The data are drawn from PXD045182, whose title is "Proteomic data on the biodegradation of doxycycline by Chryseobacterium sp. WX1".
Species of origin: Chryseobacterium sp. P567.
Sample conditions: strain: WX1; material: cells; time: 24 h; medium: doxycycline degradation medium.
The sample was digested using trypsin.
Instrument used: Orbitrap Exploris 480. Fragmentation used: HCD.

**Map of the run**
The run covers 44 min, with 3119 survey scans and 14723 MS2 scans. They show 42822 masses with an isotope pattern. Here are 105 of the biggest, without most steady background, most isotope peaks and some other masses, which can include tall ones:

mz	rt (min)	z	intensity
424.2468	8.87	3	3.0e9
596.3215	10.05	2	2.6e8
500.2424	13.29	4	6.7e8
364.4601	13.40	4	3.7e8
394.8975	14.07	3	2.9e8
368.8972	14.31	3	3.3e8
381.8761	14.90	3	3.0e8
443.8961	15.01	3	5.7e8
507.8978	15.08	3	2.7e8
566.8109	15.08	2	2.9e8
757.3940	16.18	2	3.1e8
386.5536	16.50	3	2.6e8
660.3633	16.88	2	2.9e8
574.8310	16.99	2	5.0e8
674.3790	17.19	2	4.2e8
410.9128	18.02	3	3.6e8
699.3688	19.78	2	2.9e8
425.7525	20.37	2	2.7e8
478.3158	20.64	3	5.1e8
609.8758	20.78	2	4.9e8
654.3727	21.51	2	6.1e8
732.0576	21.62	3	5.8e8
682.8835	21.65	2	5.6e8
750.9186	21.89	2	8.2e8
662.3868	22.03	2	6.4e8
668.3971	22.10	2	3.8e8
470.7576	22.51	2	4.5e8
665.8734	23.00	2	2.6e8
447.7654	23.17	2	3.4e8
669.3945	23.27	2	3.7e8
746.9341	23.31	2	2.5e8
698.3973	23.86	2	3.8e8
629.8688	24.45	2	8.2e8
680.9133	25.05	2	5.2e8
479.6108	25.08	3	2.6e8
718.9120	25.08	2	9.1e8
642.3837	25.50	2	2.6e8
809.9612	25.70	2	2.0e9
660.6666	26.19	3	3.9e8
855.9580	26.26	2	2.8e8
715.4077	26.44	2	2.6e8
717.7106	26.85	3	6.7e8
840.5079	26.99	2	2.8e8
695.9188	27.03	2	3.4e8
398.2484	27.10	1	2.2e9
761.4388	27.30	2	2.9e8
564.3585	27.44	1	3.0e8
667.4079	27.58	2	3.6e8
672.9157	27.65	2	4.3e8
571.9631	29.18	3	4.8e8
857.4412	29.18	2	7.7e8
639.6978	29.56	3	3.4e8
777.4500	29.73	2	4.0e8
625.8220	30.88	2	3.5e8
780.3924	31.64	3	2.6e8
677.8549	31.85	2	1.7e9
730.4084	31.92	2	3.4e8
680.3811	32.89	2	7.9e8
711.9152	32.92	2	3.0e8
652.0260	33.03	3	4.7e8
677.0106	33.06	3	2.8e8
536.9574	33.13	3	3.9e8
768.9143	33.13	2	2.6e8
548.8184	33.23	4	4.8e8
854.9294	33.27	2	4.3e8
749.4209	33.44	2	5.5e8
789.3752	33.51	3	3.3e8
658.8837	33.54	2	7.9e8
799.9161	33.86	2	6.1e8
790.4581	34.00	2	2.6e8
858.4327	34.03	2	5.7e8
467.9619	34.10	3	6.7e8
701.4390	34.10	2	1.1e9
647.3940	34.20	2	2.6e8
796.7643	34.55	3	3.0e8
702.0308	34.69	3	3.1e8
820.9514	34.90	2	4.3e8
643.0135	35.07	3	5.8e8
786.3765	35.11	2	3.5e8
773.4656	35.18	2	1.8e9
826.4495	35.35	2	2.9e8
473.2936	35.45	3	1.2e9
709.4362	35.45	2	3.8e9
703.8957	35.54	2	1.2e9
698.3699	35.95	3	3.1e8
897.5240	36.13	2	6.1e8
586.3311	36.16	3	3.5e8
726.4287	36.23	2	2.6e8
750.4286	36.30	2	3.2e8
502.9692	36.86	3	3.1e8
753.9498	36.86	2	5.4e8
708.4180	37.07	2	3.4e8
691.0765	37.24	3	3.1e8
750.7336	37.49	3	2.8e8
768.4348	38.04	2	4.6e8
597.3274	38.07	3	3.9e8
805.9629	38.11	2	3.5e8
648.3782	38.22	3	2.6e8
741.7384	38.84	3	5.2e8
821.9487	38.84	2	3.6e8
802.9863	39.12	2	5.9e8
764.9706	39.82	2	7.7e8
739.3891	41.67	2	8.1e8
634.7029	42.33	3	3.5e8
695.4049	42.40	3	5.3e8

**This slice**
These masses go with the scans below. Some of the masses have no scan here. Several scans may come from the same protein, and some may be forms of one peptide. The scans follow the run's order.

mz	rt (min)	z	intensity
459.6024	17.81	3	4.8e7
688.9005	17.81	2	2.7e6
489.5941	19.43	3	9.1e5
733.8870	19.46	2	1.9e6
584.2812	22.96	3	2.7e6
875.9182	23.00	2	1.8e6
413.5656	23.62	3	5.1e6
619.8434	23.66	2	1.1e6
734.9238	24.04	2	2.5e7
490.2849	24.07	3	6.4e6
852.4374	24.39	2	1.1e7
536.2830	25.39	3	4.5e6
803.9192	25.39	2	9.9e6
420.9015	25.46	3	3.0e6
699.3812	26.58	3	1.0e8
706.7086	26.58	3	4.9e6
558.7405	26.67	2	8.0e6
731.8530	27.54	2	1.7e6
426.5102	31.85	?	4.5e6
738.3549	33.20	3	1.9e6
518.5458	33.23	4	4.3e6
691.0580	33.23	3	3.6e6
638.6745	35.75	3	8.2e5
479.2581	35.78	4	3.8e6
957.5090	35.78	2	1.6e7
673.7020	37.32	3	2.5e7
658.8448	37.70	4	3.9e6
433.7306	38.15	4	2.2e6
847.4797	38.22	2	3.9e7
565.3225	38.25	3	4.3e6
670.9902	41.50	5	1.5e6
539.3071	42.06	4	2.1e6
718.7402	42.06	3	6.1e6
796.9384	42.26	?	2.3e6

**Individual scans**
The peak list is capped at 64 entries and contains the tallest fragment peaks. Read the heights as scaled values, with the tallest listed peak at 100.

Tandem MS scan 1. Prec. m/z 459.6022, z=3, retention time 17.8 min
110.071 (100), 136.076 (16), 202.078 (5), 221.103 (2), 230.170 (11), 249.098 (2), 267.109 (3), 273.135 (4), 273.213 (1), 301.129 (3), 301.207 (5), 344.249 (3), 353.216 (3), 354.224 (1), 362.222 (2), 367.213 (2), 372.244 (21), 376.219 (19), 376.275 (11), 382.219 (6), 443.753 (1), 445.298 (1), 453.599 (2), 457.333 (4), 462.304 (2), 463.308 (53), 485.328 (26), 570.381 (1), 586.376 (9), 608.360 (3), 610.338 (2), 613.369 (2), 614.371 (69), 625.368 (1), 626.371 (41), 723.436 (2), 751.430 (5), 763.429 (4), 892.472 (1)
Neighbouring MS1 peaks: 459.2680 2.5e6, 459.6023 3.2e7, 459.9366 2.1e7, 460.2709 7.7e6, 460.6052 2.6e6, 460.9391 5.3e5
Sequence: [+229.1629]-AAIEHYSK[+229.1629], very high
From: M1 family peptidase (EU348_19920, A0A411DSL7, Chryseobacterium indologenes)
Fragment ions: 110.071 Imm-H | 136.076 Imm-Y | 230.170 cleaved tag | 249.098 internal-EH-H2O | 267.109 internal-EH | 273.135 internal-HY-CO | 273.213 a1 | 301.129 internal-HY | 301.207 b1 | 344.249 a2 | 367.213 b5-H2O++ | 372.244 b2 | 376.219 b5++ | 376.275 y1 | 382.219 y4++ | 445.298 y2-H2O | 453.599 precursor-H2O+++ | 457.333 a3 | 463.308 y2 | 485.328 b3 | 586.376 a4 | 608.360 y3-H2O | 614.371 b4 | 626.371 y3 | 723.436 a5 | 751.430 b5 | 763.429 y4 | 892.472 y5

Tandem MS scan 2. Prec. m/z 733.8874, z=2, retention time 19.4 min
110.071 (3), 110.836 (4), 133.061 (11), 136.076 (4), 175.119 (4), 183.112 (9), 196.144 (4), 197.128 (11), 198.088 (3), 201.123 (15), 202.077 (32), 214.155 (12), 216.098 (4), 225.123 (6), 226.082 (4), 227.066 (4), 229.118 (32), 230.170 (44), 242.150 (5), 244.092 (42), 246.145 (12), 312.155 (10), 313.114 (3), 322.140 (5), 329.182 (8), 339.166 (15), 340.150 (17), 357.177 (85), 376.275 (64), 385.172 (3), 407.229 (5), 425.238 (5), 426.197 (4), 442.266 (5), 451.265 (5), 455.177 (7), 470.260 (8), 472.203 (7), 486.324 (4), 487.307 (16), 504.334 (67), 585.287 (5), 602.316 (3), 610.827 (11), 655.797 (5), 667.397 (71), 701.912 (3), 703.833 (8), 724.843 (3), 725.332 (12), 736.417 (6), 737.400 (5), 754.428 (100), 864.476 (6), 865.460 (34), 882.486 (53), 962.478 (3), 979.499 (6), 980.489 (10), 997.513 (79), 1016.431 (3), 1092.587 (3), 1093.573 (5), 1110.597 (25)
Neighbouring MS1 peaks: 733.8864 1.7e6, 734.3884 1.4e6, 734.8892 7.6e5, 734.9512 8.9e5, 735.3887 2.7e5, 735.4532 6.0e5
Sequence: LDQLDQSYQK[+229.1629], very high
From: TerD family protein (EU348_05440, A0A411DJW9, Chryseobacterium indologenes)
Fragment ions: 136.076 Imm-Y | 198.088 internal-QS-H2O | 201.123 a2 | 214.155 internal-QL-CO | 216.098 internal-QS | 229.118 b2 | 230.170 cleaved tag | 242.150 internal-QL | 244.092 internal-DQ | 329.182 a3 | 339.166 b3-H2O | 340.150 b3-NH3 | 357.177 b3 | 376.275 y1 | 442.266 a4 | 470.260 b4 | 472.203 internal-DQLD | 486.324 y2-H2O | 487.307 y2-NH3 | 504.334 y2 | 585.287 b5 | 610.827 y8-H2O++ | 667.397 y3 | 736.417 y4-H2O | 737.400 y4-NH3 | 754.428 y4 | 864.476 y5-H2O | 865.460 y5-NH3 | 882.486 y5 | 979.499 y6-H2O | 980.489 y6-NH3 | 997.513 y6 | 1092.587 y7-H2O | 1093.573 y7-NH3 | 1110.597 y7

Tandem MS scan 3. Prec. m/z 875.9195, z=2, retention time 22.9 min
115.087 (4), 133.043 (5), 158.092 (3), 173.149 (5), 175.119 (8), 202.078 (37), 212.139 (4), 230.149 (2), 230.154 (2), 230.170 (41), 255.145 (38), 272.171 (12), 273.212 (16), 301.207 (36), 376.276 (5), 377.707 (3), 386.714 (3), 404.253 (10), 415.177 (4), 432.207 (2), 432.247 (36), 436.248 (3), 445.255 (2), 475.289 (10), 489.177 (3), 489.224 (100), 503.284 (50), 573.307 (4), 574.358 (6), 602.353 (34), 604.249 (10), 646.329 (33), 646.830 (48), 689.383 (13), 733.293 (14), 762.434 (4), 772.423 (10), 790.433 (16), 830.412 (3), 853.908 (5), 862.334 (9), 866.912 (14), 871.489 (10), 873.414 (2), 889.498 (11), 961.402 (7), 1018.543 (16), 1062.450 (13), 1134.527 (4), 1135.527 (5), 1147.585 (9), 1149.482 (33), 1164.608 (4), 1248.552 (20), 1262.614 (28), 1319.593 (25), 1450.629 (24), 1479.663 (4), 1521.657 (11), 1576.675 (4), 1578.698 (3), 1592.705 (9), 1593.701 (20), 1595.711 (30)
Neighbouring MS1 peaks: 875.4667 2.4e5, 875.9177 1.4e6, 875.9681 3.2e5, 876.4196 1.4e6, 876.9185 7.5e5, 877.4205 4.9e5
Sequence: [+229.1629]-AMAVSTVEEDGC[+57.0215]PR, very high
From: Pyridoxine/pyridoxamine 5'-phosphate oxidase (pdxH, A0A411DJZ6, Chryseobacterium indologenes)
Fragment ions: 133.043 Imm-C(cam) | 158.092 y1-NH3 | 175.119 y1 | 230.170 cleaved tag | 255.145 y2-NH3 | 272.171 y2 | 273.212 a1 | 301.207 b1 | 404.253 a2 | 415.177 y3-NH3 | 432.207 y3 | 432.247 b2 | 475.289 a3 | 489.224 y4 | 503.284 b3 | 574.358 a4 | 602.353 b4 | 604.249 y5 | 689.383 b5 | 733.293 y6 | 762.434 a6 | 772.423 b6-H2O | 790.433 b6 | 862.334 y7 | 866.912 precursor-H2O++ | 871.489 b7-H2O | 889.498 b7 | 961.402 y8 | 1018.543 b8 | 1062.450 y9 | 1147.585 b9 | 1149.482 y10 | 1248.552 y11 | 1262.614 b10 | 1319.593 y12 | 1450.629 y13 | 1479.663 b12

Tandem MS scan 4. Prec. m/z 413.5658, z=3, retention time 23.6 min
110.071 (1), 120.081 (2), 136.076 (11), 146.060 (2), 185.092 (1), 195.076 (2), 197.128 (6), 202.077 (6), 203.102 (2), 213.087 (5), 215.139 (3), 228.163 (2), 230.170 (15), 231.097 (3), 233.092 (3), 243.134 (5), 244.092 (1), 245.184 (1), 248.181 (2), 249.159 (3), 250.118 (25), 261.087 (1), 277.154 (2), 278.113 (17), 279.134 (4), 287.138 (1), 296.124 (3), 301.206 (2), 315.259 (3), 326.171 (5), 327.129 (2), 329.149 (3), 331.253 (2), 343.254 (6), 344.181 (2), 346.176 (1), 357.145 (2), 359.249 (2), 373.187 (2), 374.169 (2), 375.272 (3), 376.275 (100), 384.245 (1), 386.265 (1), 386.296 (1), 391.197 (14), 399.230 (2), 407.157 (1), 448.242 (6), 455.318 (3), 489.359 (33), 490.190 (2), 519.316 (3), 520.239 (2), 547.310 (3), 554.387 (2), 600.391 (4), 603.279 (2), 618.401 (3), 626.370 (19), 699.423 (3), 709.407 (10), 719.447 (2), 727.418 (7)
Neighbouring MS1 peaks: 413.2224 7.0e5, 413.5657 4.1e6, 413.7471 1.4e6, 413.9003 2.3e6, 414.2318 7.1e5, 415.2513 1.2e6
Sequence: NYIETEIK[+229.1629], very high
From: Transcription termination/antitermination protein NusG (nusG, A0A0N0ZW52, Chryseobacterium indologenes)
Fragment ions: 136.076 Imm-Y | 203.102 internal-ET-CO | 213.087 internal-ET-H2O | 215.139 internal-IE-CO | 230.170 cleaved tag | 231.097 internal-ET | 243.134 internal-IE | 245.184 y2++ | 249.159 internal-YI-CO | 250.118 a2 | 261.087 b2-NH3 | 277.154 internal-YI | 278.113 b2 | 326.171 internal-IET-H2O | 344.181 internal-IET | 359.249 y1-NH3 | 373.187 b3-H2O | 374.169 b3-NH3 | 376.275 y1 | 391.197 b3 | 489.359 y2 | 520.239 b4 | 600.391 y3-H2O | 603.279 b5-H2O | 618.401 y3 | 719.447 y4

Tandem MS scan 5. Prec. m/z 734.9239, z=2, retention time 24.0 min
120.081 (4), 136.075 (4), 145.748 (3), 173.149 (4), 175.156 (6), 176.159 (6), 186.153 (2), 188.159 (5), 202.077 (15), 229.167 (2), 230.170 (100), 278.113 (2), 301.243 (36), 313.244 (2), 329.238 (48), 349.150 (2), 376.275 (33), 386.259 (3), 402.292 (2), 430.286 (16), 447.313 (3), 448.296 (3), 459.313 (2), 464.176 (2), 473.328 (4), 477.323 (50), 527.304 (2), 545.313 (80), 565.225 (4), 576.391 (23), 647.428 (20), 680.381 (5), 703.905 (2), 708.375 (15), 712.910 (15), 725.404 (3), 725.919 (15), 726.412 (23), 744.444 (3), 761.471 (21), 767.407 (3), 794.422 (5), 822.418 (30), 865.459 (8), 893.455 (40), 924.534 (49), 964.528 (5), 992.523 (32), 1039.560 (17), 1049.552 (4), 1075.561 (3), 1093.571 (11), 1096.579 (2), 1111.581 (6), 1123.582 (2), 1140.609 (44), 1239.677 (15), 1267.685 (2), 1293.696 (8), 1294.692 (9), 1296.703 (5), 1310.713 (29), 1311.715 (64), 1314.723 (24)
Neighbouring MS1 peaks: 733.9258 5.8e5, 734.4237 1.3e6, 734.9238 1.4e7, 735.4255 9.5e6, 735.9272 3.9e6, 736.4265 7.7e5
Sequence: [+229.1629]-VTDYNAVTK[+229.1629], very high
From: Gliding motility-associated C-terminal domain-containing protein (EU348_01685, A0A411DHS2, Chryseobacterium indologenes)
Fragment ions: 136.075 Imm-Y | 230.170 cleaved tag | 278.113 internal-YN | 301.243 a1 | 329.238 b1 | 349.150 internal-YNA | 376.275 y1 | 402.292 a2 | 430.286 b2 | 459.313 y2-H2O | 464.176 internal-DYNA | 477.323 y2 | 527.304 b3-H2O | 545.313 b3 | 576.391 y3 | 647.428 y4 | 680.381 a4 | 708.375 b4 | 725.919 precursor-H2O++ | 726.412 precursor-NH3++ | 744.444 y5-NH3 | 761.471 y5 | 794.422 a5 | 822.418 b5 | 865.459 a6 | 893.455 b6 | 924.534 y6 | 964.528 a7 | 992.523 b7 | 1039.560 y7 | 1075.561 b8-H2O | 1093.571 b8 | 1123.582 y8-NH3 | 1140.609 y8

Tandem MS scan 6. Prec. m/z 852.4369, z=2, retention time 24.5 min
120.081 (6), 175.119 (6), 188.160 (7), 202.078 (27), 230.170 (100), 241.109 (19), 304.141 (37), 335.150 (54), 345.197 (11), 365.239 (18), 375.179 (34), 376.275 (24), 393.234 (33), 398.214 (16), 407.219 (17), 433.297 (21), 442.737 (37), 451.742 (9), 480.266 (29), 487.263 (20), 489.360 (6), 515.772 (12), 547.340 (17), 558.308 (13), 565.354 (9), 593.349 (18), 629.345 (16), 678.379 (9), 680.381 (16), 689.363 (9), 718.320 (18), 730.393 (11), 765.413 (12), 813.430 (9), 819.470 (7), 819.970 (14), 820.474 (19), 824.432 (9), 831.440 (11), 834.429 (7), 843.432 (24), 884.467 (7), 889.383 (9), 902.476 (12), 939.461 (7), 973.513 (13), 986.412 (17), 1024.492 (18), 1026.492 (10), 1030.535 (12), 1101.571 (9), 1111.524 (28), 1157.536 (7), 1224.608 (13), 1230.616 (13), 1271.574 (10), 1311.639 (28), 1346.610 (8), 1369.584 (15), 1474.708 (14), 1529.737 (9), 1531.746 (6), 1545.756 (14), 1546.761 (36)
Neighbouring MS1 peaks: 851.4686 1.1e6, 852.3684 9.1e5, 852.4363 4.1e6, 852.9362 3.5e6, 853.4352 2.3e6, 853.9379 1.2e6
Sequence: [+229.1629]-YSLSGDSSMNGK[+229.1629], very high
From: TerD family protein (EU348_05440, A0A411DJW9, Chryseobacterium indologenes)
Fragment ions: 230.170 cleaved tag | 365.239 a1 | 376.275 y1 | 393.234 b1 | 433.297 y2 | 480.266 b2 | 547.340 y3 | 565.354 a3 | 593.349 b3 | 678.379 y4 | 680.381 b4 | 765.413 y5 | 843.432 precursor-H2O++ | 939.461 b7 | 1024.492 y8 | 1026.492 b8 | 1111.524 y9 | 1157.536 b9 | 1224.608 y10 | 1271.574 b10 | 1311.639 y11

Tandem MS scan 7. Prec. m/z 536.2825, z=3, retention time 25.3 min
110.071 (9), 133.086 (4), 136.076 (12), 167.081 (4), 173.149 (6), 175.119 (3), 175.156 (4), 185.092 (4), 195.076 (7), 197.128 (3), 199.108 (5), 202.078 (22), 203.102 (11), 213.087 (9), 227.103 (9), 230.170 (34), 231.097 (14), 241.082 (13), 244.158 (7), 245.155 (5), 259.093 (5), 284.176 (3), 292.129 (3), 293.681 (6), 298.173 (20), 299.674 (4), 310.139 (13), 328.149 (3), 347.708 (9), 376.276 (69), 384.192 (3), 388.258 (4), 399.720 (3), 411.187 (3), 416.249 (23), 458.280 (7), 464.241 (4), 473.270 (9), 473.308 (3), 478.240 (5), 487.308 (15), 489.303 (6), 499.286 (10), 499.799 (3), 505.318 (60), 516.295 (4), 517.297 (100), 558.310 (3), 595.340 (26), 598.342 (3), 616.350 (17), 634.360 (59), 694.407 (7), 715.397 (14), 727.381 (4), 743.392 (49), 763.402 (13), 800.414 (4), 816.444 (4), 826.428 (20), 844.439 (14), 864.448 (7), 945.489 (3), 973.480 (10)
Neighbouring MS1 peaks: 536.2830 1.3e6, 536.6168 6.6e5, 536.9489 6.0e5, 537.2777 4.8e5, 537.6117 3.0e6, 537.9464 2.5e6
Sequence: [+229.1629]-WTPETEEEK[+229.1629], very high
From: Acyl-CoA thioesterase (EU348_09190, A0A411DLY2, Chryseobacterium indologenes)
Fragment ions: 199.108 internal-TP | 203.102 internal-ET-CO | 213.087 internal-ET-H2O | 227.103 internal-PE | 230.170 cleaved tag | 231.097 internal-ET | 241.082 internal-EE-H2O | 244.158 y2-H2O++ | 259.093 internal-EE | 310.139 internal-TPE-H2O | 328.149 internal-TPE | 376.276 y1 | 388.258 a1 | 416.249 b1 | 487.308 y2-H2O | 489.303 a2 | 499.286 b2-H2O | 505.318 y2 | 517.297 b2 | 616.350 y3-H2O | 634.360 y3 | 715.397 a4 | 743.392 b4 | 763.402 y4 | 816.444 a5 | 826.428 b5-H2O | 844.439 b5 | 864.448 y5 | 945.489 a6 | 973.480 b6

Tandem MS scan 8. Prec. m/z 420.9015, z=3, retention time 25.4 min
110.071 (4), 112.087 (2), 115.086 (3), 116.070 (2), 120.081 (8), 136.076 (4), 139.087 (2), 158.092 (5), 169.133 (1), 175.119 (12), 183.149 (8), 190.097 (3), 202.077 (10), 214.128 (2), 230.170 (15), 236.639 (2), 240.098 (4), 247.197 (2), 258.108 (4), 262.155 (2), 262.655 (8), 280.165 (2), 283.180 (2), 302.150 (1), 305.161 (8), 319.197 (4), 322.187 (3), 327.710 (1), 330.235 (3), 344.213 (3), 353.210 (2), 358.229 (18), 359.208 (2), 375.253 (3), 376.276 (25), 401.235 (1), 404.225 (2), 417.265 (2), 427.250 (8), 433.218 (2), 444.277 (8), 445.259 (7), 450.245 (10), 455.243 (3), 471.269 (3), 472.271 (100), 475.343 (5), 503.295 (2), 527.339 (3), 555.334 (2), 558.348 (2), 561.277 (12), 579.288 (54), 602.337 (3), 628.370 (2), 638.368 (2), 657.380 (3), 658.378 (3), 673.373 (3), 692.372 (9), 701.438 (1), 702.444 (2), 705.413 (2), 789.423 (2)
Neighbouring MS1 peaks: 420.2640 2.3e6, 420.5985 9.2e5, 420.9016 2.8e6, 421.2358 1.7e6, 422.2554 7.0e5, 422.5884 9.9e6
Sequence: [+229.1629]-QNPIEQFR, very high
From: Pyridoxine/pyridoxamine 5'-phosphate oxidase (pdxH, A0A411DJZ6, Chryseobacterium indologenes)
Fragment ions: 112.087 Imm-R-NH3 | 120.081 Imm-F | 158.092 y1-NH3 | 175.119 y1 | 230.170 cleaved tag | 240.098 internal-EQ-H2O | 258.108 internal-EQ | 305.161 y2-NH3 | 322.187 y2 | 330.235 a1 | 358.229 b1 | 433.218 y3-NH3 | 444.277 a2 | 450.245 y3 | 455.243 b2-NH3 | 472.271 b2 | 561.277 y4-H2O | 579.288 y4 | 692.372 y5 | 789.423 y6

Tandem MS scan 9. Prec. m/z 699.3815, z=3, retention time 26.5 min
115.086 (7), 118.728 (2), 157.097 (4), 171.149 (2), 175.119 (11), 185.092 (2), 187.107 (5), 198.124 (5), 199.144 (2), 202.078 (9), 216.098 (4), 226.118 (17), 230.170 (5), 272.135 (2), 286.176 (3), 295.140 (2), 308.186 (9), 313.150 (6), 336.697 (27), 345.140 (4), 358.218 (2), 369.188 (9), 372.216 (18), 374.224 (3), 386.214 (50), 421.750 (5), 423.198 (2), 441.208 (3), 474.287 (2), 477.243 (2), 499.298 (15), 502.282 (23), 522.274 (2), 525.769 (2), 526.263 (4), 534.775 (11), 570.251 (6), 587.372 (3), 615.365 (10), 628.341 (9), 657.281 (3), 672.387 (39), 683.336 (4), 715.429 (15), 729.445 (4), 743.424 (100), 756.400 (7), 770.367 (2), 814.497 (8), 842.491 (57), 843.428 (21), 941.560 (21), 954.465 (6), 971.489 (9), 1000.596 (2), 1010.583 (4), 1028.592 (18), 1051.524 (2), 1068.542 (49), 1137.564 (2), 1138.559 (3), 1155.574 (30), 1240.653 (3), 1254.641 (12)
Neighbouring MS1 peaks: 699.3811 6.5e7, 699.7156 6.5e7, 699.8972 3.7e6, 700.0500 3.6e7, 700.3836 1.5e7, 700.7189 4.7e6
Sequence: [+229.1629]-GSQLGAVVSPQSQEIPNR, very high
From: Pyridoxine/pyridoxamine 5'-phosphate oxidase (pdxH, A0A411DJZ6, Chryseobacterium indologenes)
Fragment ions: 157.097 internal-SP-CO | 171.149 internal-VV-CO | 175.119 y1 | 185.092 internal-SP | 187.107 internal-VS | 198.124 internal-PQ-CO | 199.144 internal-VV | 216.098 internal-SQ | 226.118 internal-PQ | 230.170 cleaved tag | 272.135 y2-NH3 | 286.176 internal-VVS | 295.140 internal-SPQ-H2O | 313.150 internal-SPQ | 345.140 internal-SQE | 369.188 y3-NH3 | 374.224 b2 | 386.214 y3 | 441.208 internal-PQSQ | 474.287 a3 | 477.243 y8-H2O++ | 499.298 y4 | 502.282 b3 | 525.769 y9-H2O++ | 526.263 y9-NH3++ | 534.775 y9++ | 570.251 internal-PQSQE | 587.372 a4 | 615.365 b4 | 628.341 y5 | 672.387 b5 | 683.336 internal-PQSQEI | 715.429 a6 | 743.424 b6 | 756.400 y6 | 814.497 a7 | 842.491 b7 | 843.428 y7 | 941.560 b8 | 954.465 y8-NH3 | 971.489 y8 | 1000.596 a9 | 1010.583 b9-H2O | 1028.592 b9 | 1051.524 y9-NH3 | 1068.542 y9 | 1137.564 y10-H2O | 1138.559 y10-H2O isotope | 1155.574 y10 | 1254.641 y11

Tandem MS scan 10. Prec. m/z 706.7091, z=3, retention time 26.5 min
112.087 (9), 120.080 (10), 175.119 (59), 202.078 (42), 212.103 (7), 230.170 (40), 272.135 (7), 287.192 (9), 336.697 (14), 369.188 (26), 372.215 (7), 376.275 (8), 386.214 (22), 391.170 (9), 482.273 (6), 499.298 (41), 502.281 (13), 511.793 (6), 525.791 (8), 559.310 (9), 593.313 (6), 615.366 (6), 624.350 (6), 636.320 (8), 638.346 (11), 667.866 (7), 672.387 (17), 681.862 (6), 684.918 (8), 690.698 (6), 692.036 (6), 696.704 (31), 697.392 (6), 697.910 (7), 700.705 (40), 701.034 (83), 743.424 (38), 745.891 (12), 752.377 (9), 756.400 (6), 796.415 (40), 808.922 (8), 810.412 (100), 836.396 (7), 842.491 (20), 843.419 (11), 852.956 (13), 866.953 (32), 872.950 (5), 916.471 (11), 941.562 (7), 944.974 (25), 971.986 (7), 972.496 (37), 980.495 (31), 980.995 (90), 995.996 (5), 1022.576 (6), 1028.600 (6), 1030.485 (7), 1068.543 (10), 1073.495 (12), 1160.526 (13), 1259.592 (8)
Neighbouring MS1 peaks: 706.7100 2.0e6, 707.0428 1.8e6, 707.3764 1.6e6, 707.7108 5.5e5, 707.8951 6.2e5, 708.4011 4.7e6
Sequence: no reliable match

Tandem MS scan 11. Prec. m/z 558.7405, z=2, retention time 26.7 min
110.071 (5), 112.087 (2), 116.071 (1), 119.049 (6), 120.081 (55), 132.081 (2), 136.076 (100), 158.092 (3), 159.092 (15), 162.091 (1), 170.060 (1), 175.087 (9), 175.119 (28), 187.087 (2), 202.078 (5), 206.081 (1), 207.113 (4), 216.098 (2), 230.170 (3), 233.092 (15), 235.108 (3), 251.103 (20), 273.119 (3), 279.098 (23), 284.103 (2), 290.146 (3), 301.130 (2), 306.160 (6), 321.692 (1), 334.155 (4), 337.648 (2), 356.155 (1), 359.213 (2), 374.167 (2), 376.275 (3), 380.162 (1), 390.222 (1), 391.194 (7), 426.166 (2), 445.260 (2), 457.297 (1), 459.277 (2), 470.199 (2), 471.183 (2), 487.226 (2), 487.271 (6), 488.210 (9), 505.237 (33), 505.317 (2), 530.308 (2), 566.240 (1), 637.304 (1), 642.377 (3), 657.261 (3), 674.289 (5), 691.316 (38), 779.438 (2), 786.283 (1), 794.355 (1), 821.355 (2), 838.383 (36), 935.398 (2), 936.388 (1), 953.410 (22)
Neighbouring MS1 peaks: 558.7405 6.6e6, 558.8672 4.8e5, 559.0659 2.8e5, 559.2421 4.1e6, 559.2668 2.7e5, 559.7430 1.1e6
Sequence: YDFWNTDR, very high
From: Tetratricopeptide repeat protein (EU348_12335, A0A411DNQ3, Chryseobacterium indologenes)
Fragment ions: 112.087 Imm-R-NH3 | 120.081 Imm-F | 136.076 Imm-Y | 158.092 y1-NH3 | 159.092 Imm-W | 175.119 y1 | 216.098 internal-NT | 251.103 a2 | 273.119 y2-NH3 | 279.098 b2 | 290.146 y2 | 301.130 internal-WN | 306.160 internal-FW-CO | 334.155 internal-FW | 337.648 y5-NH3++ | 374.167 y3-NH3 | 391.194 y3 | 426.166 b3 | 487.226 y4-H2O | 488.210 y4-NH3 | 505.237 y4 | 674.289 y5-NH3 | 691.316 y5 | 821.355 y6-NH3 | 838.383 y6 | 935.398 y7-H2O | 936.388 y7-NH3 | 953.410 y7

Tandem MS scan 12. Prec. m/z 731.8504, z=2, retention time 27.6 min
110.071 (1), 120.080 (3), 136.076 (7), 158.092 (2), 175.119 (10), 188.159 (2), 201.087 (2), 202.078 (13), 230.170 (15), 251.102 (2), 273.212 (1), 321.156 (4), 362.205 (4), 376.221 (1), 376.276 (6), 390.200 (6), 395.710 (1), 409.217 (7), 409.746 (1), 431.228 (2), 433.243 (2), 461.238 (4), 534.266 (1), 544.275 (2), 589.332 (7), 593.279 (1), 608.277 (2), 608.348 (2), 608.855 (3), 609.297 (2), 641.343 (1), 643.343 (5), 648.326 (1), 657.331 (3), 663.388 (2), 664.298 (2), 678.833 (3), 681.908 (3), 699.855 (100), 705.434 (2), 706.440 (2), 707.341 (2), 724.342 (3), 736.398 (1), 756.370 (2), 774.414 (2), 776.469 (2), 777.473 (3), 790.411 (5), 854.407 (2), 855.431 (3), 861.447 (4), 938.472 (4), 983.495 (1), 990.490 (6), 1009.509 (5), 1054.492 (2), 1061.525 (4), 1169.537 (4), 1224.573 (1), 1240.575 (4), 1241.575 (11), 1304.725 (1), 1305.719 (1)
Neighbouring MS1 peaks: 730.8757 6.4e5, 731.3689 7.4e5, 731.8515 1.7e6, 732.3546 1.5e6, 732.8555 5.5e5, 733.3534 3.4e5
Sequence: [+229.1629]-C[+57.0215]AM[+15.9949]VFAEAYR, high
From: TerD family protein (EU348_05440, A0A411DJW9, Chryseobacterium indologenes)
Fragment ions: 120.080 Imm-F | 136.076 Imm-Y | 158.092 y1-NH3 | 175.119 y1 | 230.170 cleaved tag | 321.156 y2-NH3 | 362.205 a1 | 390.200 b1 | 409.217 y3 | 433.243 a2 | 461.238 b2 | 544.275 b3-CH4SO | 608.277 b3 | 609.297 y5 | 643.343 b4-CH4SO | 699.855 precursor-CH4SO++ | 707.341 b4 | 756.370 y6 | 790.411 b5-CH4SO | 854.407 b5 | 855.431 y7 | 861.447 b6-CH4SO | 938.472 y8-CH4SO | 990.490 b7-CH4SO | 1009.509 y9-CH4SO | 1054.492 b7 | 1061.525 b8-CH4SO

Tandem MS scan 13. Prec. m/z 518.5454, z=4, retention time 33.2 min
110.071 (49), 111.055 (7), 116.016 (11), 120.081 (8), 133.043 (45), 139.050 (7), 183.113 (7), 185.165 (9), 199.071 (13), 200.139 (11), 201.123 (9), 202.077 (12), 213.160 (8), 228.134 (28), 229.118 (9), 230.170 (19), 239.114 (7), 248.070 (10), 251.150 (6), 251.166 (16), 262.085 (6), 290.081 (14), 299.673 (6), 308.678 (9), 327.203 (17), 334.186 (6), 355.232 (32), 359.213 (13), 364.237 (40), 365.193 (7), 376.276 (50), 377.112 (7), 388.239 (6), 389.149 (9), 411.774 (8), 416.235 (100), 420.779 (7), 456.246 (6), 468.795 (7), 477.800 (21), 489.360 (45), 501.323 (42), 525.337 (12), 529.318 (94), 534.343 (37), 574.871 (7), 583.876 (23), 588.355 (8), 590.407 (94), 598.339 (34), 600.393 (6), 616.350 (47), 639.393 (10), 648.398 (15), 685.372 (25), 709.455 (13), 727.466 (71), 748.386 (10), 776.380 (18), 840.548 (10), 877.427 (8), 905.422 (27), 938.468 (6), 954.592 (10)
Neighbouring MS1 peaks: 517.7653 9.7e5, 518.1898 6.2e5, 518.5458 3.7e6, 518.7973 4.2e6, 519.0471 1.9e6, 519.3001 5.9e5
Sequence: [+229.1629]-EGISC[+57.0215]EVINIHTIK[+229.1629], very high
From: Transketolase (AOB46_15695, A0A0N0IV66, Chryseobacterium indologenes)
Fragment ions: 110.071 Imm-H | 133.043 Imm-C(cam) | 183.113 internal-IS-H2O | 185.165 internal-VI-CO | 200.139 internal-IN-CO | 201.123 internal-IS | 213.160 internal-VI | 228.134 internal-IN | 229.118 internal-EV | 230.170 cleaved tag | 239.114 internal-HT | 248.070 internal-SC[+57.0215] | 251.150 internal-IH | 262.085 internal-C[+57.0215]E-CO | 290.081 internal-C[+57.0215]E | 327.203 internal-VIN | 355.232 y4-H2O++ | 359.213 b1 | 364.237 y4++ | 365.193 internal-NIH | 376.276 y1 | 377.112 internal-SC[+57.0215]E | 388.239 a2 | 389.149 internal-C[+57.0215]EV | 411.774 y5-H2O++ | 416.235 b2 | 420.779 y5++ | 456.246 internal-EVIN | 468.795 y6-H2O++ | 477.800 y6++ | 489.360 y2 | 501.323 a3 | 525.337 y7-H2O++ | 529.318 b3 | 534.343 y7++ | 574.871 y8-H2O++ | 583.876 y8++ | 588.355 a4 | 590.407 y3 | 598.339 b4-H2O | 616.350 b4 | 639.393 y9-H2O++ | 648.398 y9++ | 709.455 y4-H2O | 727.466 y4 | 748.386 a5 | 776.380 b5 | 840.548 y5 | 877.427 a6 | 905.422 b6 | 954.592 y6

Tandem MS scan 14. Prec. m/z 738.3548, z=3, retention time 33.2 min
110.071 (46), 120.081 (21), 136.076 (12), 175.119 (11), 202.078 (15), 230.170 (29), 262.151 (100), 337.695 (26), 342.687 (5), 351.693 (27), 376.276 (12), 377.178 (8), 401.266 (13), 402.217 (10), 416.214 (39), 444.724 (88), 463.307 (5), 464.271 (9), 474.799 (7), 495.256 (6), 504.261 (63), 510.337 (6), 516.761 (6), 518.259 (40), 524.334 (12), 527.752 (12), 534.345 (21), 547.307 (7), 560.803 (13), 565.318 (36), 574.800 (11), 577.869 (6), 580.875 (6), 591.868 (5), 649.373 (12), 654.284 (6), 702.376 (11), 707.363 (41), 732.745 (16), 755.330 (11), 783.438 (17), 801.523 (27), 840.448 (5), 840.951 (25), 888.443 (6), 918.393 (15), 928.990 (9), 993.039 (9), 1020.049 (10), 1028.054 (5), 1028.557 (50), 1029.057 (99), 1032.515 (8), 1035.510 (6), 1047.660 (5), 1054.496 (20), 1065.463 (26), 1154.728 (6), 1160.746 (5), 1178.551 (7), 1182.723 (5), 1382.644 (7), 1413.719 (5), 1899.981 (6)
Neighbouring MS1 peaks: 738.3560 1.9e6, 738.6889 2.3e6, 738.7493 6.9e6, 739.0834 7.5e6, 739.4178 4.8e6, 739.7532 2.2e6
Sequence: [+229.1629]-AYTHEGFIFYTNYDSR, very high
From: a variant or close relative of Pyridoxine/pyridoxamine 5'-phosphate oxidase (pdxH, A0A411DJZ6, Chryseobacterium indologenes)
Fragment ions: 110.071 Imm-H | 120.081 Imm-F | 136.076 Imm-Y | 175.119 y1 | 230.170 cleaved tag | 262.151 y2 | 342.687 b4-H2O++ | 351.693 b4++ | 377.178 y3 | 416.214 b5++ | 444.724 b6++ | 464.271 b2 | 518.259 b7++ | 547.307 b3-H2O | 565.318 b3 | 574.800 b8++ | 654.284 y5 | 702.376 b4 | 755.330 y6 | 888.443 b6 | 918.393 y7 | 1035.510 b7 | 1065.463 y8 | 1178.551 y9 | 1382.644 y11

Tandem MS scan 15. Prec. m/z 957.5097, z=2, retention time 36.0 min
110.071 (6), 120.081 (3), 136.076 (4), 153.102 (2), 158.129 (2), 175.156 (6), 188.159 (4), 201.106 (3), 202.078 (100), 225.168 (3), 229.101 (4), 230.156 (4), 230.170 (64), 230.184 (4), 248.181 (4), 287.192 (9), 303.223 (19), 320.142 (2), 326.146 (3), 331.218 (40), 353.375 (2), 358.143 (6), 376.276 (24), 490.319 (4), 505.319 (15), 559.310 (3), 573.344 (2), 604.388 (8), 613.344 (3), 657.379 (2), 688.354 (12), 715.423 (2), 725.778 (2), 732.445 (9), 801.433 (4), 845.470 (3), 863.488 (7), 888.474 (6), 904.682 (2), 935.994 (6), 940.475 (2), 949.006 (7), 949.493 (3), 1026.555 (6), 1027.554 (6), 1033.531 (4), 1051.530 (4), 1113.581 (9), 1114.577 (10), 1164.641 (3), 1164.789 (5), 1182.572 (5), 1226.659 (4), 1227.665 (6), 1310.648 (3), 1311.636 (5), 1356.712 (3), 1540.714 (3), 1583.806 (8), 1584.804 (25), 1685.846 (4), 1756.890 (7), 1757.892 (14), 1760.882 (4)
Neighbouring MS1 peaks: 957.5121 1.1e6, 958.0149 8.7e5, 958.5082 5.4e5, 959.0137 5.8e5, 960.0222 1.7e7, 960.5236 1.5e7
Sequence: [+229.1629]-TPMELSYMQVEK[+229.1629], very high
From: Transcription termination/antitermination protein NusG (nusG, A0A0N0ZW52, Chryseobacterium indologenes)
Fragment ions: 136.076 Imm-Y | 230.170 cleaved tag | 303.223 a1 | 331.218 b1 | 358.143 internal-PME | 376.276 y1 | 505.319 y2 | 559.310 b3 | 604.388 y3 | 688.354 b4 | 715.423 y4-NH3 | 732.445 y4 | 801.433 b5 | 845.470 y5-H2O | 863.488 y5 | 888.474 b6 | 949.006 precursor-NH3++ | 1026.555 y6 | 1027.554 y6 isotope | 1033.531 b7-H2O | 1051.530 b7 | 1113.581 y7 | 1114.577 y7 isotope | 1182.572 b8 | 1226.659 y8 | 1227.665 y8 isotope | 1310.648 b9 | 1583.806 y11

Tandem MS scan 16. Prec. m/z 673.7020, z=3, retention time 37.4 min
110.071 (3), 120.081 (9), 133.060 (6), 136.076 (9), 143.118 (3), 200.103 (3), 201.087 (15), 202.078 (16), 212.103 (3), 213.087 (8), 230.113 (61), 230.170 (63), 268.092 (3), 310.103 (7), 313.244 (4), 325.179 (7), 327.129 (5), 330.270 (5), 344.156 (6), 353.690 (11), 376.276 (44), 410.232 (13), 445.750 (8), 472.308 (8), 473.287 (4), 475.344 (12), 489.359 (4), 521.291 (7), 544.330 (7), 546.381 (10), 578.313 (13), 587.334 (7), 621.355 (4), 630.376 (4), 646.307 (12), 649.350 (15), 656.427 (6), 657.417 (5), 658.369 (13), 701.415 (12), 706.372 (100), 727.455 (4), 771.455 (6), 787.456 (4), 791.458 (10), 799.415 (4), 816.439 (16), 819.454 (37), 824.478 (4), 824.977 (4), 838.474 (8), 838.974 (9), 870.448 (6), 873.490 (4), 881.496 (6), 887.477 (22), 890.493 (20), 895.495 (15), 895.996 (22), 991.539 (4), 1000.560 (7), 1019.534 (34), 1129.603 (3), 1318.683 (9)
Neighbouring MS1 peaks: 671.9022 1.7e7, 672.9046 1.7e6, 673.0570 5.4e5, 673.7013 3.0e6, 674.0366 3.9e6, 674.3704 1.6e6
Sequence: [+229.1629]-SGFGAGLAELADK[+229.1629]NPN, very high
From: Transketolase (AOB46_15695, A0A0N0IV66, Chryseobacterium indologenes)
Fragment ions: 120.081 Imm-F | 133.060 y1 | 201.087 internal-AE | 212.103 y2-H2O | 213.087 y2-NH3 | 230.113 y2 | 230.170 cleaved tag | 327.129 y3-NH3 | 344.156 y3 | 472.308 internal-K[+229.1629]N | 521.291 b3 | 544.330 internal-ADK[+229.1629] | 578.313 b4 | 587.334 internal-DK[+229.1629]N | 621.355 a5 | 649.350 b5 | 658.369 internal-ADK[+229.1629]N | 701.415 y4 | 706.372 b6 | 791.458 a7 | 799.415 y5-NH3 | 816.439 y5 | 819.454 b7 | 838.474 b13++ | 838.974 b13++ isotope | 870.448 y6-NH3 | 887.477 y6 | 890.493 b8 | 895.495 b14++ | 895.996 b14++ isotope | 991.539 a9 | 1000.560 y7 | 1019.534 b9 | 1129.603 y8 | 1318.683 b12

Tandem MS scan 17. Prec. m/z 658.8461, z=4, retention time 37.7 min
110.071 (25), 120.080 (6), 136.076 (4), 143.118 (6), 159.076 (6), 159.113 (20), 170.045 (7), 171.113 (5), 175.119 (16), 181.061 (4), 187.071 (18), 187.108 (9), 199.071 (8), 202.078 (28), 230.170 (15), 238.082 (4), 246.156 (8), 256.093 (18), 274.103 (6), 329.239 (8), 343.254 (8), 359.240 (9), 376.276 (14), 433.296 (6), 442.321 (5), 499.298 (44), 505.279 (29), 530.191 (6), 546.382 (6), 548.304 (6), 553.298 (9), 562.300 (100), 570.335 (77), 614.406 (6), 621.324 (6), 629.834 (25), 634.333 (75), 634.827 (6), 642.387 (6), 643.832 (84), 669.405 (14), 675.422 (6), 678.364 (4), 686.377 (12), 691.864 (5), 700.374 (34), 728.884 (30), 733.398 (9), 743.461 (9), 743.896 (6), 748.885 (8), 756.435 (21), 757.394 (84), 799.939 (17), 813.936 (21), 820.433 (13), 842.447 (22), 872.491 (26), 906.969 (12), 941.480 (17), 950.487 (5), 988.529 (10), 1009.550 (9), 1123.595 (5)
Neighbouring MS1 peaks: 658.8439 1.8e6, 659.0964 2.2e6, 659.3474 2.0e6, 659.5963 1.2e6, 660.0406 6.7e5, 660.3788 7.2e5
Sequence: [+229.1629]-IVTAEEHNYLGGLGESVAGM[+15.9949]LAR, low; [+229.1629]-IVTAEEHNYIGGLGESVAGM[+15.9949]LAR, low
These differ only by I and L, which have the same mass.
From: Transketolase (AOB46_15695, A0A0N0IV66, Chryseobacterium indologenes)
Fragment ions under the best match: 110.071 Imm-H | 136.076 Imm-Y | 143.118 internal-LG-CO | 159.076 internal-GE-CO | 159.113 internal-SV-CO | 171.113 internal-LG | 175.119 y1 | 187.071 internal-GE | 187.108 internal-SV | 230.170 cleaved tag | 246.156 y2 | 256.093 internal-GES-H2O | 274.103 internal-GES | 343.254 b1 | 359.240 y3 | 442.321 b2 | 499.298 y5-CH4SO | 505.279 b7++ | 553.298 b8-H2O++ | 562.300 b8++ | 570.335 y6-CH4SO | 614.406 b4 | 634.333 y6 | 634.827 b9-H2O++ | 643.832 b9++ | 669.405 y7-CH4SO | 691.864 b10-NH3++ | 700.374 b10++ | 728.884 b11++ | 733.398 y7 | 748.885 b12-NH3++ | 756.435 y8-CH4SO | 757.394 b12++ | 813.936 b13++ | 820.433 y8 | 842.447 b14++ | 872.491 b6 | 906.969 b15++ | 941.480 b16-H2O++ | 950.487 b16++ | 1009.550 b7 | 1123.595 b8

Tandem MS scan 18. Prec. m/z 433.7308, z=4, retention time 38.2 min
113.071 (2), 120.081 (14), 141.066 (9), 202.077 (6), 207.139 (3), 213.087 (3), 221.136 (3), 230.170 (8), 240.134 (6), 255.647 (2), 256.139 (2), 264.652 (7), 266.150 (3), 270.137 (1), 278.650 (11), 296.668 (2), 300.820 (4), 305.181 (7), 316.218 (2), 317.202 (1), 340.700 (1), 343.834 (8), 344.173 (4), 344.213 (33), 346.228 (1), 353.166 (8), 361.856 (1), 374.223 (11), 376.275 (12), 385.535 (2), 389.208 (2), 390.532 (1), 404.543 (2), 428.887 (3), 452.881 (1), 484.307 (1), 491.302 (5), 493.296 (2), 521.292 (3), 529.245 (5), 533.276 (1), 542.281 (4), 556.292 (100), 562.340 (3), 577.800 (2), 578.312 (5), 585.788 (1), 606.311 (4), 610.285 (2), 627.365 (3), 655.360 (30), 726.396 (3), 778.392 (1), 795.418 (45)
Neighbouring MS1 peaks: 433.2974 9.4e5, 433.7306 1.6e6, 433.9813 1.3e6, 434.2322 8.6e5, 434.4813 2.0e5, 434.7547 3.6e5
Sequence: [+229.1629]-SGFGAGLAELADK[+229.1629] with a calcium ion in place of two protons (+37.947 Da); the site is not settled, high
From: Transketolase (AOB46_15695, A0A0N0IV66, Chryseobacterium indologenes)
Fragment ions: 120.081 Imm-F | 230.170 cleaved tag | 317.202 b1 | 346.228 a2 | 374.223 b2 | 376.275 y1 | 491.302 y2 | 493.296 a3 | 521.292 b3 | 533.276 y8-H2O++ | 542.281 y8++ | 562.340 y3 | 577.800 y9++ | 578.312 b4 | 606.311 y10++

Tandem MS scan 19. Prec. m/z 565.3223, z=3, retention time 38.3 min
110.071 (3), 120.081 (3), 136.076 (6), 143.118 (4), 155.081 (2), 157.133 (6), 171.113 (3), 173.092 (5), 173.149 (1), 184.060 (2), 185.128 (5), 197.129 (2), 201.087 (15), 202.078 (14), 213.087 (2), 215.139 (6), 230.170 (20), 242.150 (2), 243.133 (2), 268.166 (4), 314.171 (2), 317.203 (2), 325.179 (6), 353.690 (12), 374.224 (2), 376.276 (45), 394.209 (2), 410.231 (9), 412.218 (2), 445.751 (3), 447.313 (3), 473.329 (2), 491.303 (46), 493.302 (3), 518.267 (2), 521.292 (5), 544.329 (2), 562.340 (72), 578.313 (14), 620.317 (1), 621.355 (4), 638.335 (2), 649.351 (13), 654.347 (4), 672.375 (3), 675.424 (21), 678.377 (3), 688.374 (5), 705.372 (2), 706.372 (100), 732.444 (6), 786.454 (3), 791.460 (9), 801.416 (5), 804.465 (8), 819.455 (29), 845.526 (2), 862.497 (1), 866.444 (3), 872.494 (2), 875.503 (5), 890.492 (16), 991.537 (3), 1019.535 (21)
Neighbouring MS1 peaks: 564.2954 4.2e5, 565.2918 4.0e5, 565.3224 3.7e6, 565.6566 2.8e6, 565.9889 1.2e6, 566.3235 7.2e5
Compared with scan 18, the neutral mass is about 37.95 Da lighter. Shared peaks include that scan's b1, b2, b3, b4, y1, y2 and y3.
Sequence: [+229.1629]-SGFGAGLAELADK[+229.1629], very high
From: Transketolase (AOB46_15695, A0A0N0IV66, Chryseobacterium indologenes)
Fragment ions: 120.081 Imm-F | 143.118 internal-GL-CO | 157.133 internal-LA-CO | 171.113 internal-GL | 173.092 internal-AE-CO | 185.128 internal-LA | 201.087 internal-AE | 215.139 internal-EL-CO | 230.170 cleaved tag | 242.150 internal-AGL | 243.133 internal-EL | 314.171 internal-LAE | 317.203 b1 | 374.224 b2 | 376.276 y1 | 491.303 y2 | 493.302 a3 | 521.292 b3 | 544.329 y3-H2O | 562.340 y3 | 578.313 b4 | 621.355 a5 | 649.351 b5 | 675.424 y4 | 678.377 a6 | 706.372 b6 | 786.454 y5-H2O | 791.460 a7 | 804.465 y5 | 819.455 b7 | 862.497 a8 | 875.503 y6 | 890.492 b8 | 991.537 a9 | 1019.535 b9

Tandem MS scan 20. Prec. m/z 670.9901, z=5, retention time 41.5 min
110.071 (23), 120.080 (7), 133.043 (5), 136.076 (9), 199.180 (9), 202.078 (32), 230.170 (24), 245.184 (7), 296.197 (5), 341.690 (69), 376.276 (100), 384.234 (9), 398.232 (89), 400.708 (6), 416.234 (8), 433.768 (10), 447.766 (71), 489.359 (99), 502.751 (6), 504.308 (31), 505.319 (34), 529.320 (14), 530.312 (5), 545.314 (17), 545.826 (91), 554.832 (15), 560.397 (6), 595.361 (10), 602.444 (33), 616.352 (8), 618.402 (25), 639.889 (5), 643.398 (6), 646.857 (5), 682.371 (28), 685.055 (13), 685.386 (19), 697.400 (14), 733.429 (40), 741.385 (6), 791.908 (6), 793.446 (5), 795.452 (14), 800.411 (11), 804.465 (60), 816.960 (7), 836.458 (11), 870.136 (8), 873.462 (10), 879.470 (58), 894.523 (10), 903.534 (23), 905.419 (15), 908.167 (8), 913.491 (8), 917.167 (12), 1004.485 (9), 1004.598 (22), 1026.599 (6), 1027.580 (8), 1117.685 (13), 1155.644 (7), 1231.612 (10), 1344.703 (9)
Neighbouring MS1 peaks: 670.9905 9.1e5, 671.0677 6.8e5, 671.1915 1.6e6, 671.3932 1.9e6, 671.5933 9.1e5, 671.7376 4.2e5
Relative to scan 13, the neutral mass is about 1279.76 Da heavier. Recurring here: scan 13's b2, b3, b4, b6, y1 and y2. Moved by the same mass, divided by the ion's charge: that scan's y6++ to 1117.685 (y15++ here).
Sequence: [+229.1629]-EGISC[+57.0215]EVINIHTIK[+229.1629]PLDEEIILK[+229.1629], very high
From: Transketolase (AOB46_15695, A0A0N0IV66, Chryseobacterium indologenes)
Fragment ions: 110.071 Imm-H | 133.043 Imm-C(cam) | 230.170 cleaved tag | 245.184 y2++ | 376.276 y1 | 416.234 b2 | 489.359 y2 | 529.320 b3 | 602.444 y3 | 616.352 b4 | 685.055 b14+++ | 685.386 b14+++ isotope | 741.385 b11++ | 791.908 b12++ | 793.446 b17+++ | 836.458 b18+++ | 879.470 b19+++ | 905.419 b6 | 917.167 b20+++ | 1004.485 b7 | 1117.685 y15++ | 1231.612 b9 | 1344.703 b10

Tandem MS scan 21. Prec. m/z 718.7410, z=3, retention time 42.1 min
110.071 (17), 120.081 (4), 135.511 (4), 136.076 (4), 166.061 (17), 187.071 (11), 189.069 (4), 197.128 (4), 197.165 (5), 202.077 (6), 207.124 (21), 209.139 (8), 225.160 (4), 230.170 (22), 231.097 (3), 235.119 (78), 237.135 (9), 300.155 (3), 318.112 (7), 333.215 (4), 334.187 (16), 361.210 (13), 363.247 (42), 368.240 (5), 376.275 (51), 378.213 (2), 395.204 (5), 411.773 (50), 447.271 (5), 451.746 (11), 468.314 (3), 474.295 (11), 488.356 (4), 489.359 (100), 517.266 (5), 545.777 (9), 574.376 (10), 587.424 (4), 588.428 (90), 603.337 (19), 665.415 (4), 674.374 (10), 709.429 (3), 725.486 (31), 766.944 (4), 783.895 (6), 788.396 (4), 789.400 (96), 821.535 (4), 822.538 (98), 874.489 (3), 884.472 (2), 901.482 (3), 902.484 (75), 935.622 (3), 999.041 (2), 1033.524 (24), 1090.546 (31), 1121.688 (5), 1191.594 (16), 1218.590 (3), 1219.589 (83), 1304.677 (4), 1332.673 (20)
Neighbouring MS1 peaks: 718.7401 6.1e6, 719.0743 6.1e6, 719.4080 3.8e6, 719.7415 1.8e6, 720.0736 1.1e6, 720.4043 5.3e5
Sequence: [+229.1629]-MIEADLMGEIPHVIK[+229.1629], very high
From: Transcription termination/antitermination protein NusG (nusG, A0A0N0ZW52, Chryseobacterium indologenes)
Fragment ions: 110.071 Imm-H | 187.071 internal-AD | 189.069 internal-MG | 207.124 internal-PH-CO | 209.139 internal-HV-CO | 230.170 cleaved tag | 235.119 internal-PH | 237.135 internal-HV | 300.155 internal-ADL | 318.112 internal-MGE | 333.215 a1 | 334.187 internal-PHV | 361.210 b1 | 363.247 y4++ | 376.275 y1 | 411.773 y5++ | 447.271 internal-IPHV | 468.314 y6++ | 474.295 b2 | 489.359 y2 | 588.428 y3 | 603.337 b3 | 674.374 b4 | 725.486 y4 | 783.895 b12++ | 789.400 b5 | 822.538 y5 | 874.489 a6 | 884.472 b6-H2O | 902.484 b6 | 935.622 y6 | 1033.524 b7 | 1090.546 b8 | 1121.688 y8 | 1191.594 a9 | 1219.589 b9 | 1304.677 a10 | 1332.673 b10

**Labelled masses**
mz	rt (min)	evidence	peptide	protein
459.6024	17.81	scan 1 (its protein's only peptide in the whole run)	[+229.1629]-AAIEHYSK[+229.1629]	M1 family peptidase (A0A411DSL7) (rests on one peptide)
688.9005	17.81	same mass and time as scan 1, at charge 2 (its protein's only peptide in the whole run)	[+229.1629]-AAIEHYSK[+229.1629]	M1 family peptidase (A0A411DSL7) (rests on one peptide)
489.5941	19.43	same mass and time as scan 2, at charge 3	LDQLDQSYQK[+229.1629]	TerD family protein (A0A411DJW9)
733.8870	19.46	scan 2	LDQLDQSYQK[+229.1629]	TerD family protein (A0A411DJW9)
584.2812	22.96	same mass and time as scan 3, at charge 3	[+229.1629]-AMAVSTVEEDGC[+57.0215]PR	pdxH
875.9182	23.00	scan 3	[+229.1629]-AMAVSTVEEDGC[+57.0215]PR	pdxH
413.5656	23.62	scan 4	NYIETEIK[+229.1629]	nusG
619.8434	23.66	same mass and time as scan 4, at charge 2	NYIETEIK[+229.1629]	nusG
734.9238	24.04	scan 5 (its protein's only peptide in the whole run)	[+229.1629]-VTDYNAVTK[+229.1629]	Gliding motility-associated C-terminal domain-containing protein (A0A411DHS2) (rests on one peptide)
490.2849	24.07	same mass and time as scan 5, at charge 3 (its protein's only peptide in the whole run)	[+229.1629]-VTDYNAVTK[+229.1629]	Gliding motility-associated C-terminal domain-containing protein (A0A411DHS2) (rests on one peptide)
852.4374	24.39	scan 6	[+229.1629]-YSLSGDSSMNGK[+229.1629]	TerD family protein (A0A411DJW9)
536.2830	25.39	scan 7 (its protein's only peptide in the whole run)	[+229.1629]-WTPETEEEK[+229.1629]	Acyl-CoA thioesterase (A0A411DLY2) (rests on one peptide)
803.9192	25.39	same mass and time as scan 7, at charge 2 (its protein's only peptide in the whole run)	[+229.1629]-WTPETEEEK[+229.1629]	Acyl-CoA thioesterase (A0A411DLY2) (rests on one peptide)
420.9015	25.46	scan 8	[+229.1629]-QNPIEQFR	pdxH
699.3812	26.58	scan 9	[+229.1629]-GSQLGAVVSPQSQEIPNR	pdxH
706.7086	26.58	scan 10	unlabelled	-
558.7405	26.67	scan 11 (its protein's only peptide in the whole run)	YDFWNTDR	Tetratricopeptide repeat protein (A0A411DNQ3) (rests on one peptide)
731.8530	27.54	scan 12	[+229.1629]-C[+57.0215]AM[+15.9949]VFAEAYR	TerD family protein (A0A411DJW9)
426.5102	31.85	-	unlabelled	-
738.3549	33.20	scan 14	[+229.1629]-AYTHEGFIFYTNYDSR	a variant or close relative of pdxH
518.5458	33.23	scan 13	[+229.1629]-EGISC[+57.0215]EVINIHTIK[+229.1629]	Transketolase (A0A0N0IV66)
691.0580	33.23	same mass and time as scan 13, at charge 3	[+229.1629]-EGISC[+57.0215]EVINIHTIK[+229.1629]	Transketolase (A0A0N0IV66)
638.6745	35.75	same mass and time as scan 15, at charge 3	[+229.1629]-TPMELSYMQVEK[+229.1629]	nusG
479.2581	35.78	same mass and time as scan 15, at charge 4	[+229.1629]-TPMELSYMQVEK[+229.1629]	nusG
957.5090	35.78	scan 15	[+229.1629]-TPMELSYMQVEK[+229.1629]	nusG
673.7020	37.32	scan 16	[+229.1629]-SGFGAGLAELADK[+229.1629]NPN	Transketolase (A0A0N0IV66)
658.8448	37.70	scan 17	[+229.1629]-IVTAEEHNYLGGLGESVAGM[+15.9949]LAR (I or L uncertain)	Transketolase (A0A0N0IV66)
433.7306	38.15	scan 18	[+229.1629]-SGFGAGLAELADK[+229.1629] with a calcium ion in place of two protons (+37.947 Da); the site is not settled	Transketolase (A0A0N0IV66)
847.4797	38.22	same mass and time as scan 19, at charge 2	[+229.1629]-SGFGAGLAELADK[+229.1629]	Transketolase (A0A0N0IV66)
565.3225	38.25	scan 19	[+229.1629]-SGFGAGLAELADK[+229.1629]	Transketolase (A0A0N0IV66)
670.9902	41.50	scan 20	[+229.1629]-EGISC[+57.0215]EVINIHTIK[+229.1629]PLDEEIILK[+229.1629]	Transketolase (A0A0N0IV66)
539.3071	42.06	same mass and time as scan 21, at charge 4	[+229.1629]-MIEADLMGEIPHVIK[+229.1629]	nusG
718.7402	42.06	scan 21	[+229.1629]-MIEADLMGEIPHVIK[+229.1629]	nusG
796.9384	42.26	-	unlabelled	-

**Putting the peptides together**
- Scans 2, 6 and 12: 3 peptides of TerD family protein (EU348_05440, A0A411DJW9, Chryseobacterium indologenes). These scans cover residues 126-135 and 173-194 of its 225 residues.
- Scans 3, 8, 9 and 14: 4 peptides of Pyridoxine/pyridoxamine 5'-phosphate oxidase (pdxH, A0A411DJZ6, Chryseobacterium indologenes) or of its close relatives.
- Scans 4, 15 and 21: 3 peptides of Transcription termination/antitermination protein NusG (nusG, A0A0N0ZW52, Chryseobacterium indologenes). These scans cover residues 21-28, 67-81 and 168-179 of its 180 residues.
- Scans 13, 16, 17, 18, 19 and 20: 5 peptides of Transketolase (AOB46_15695, A0A0N0IV66, Chryseobacterium indologenes). These scans cover residues 13-28, 218-240 and 248-270 of its 315 residues.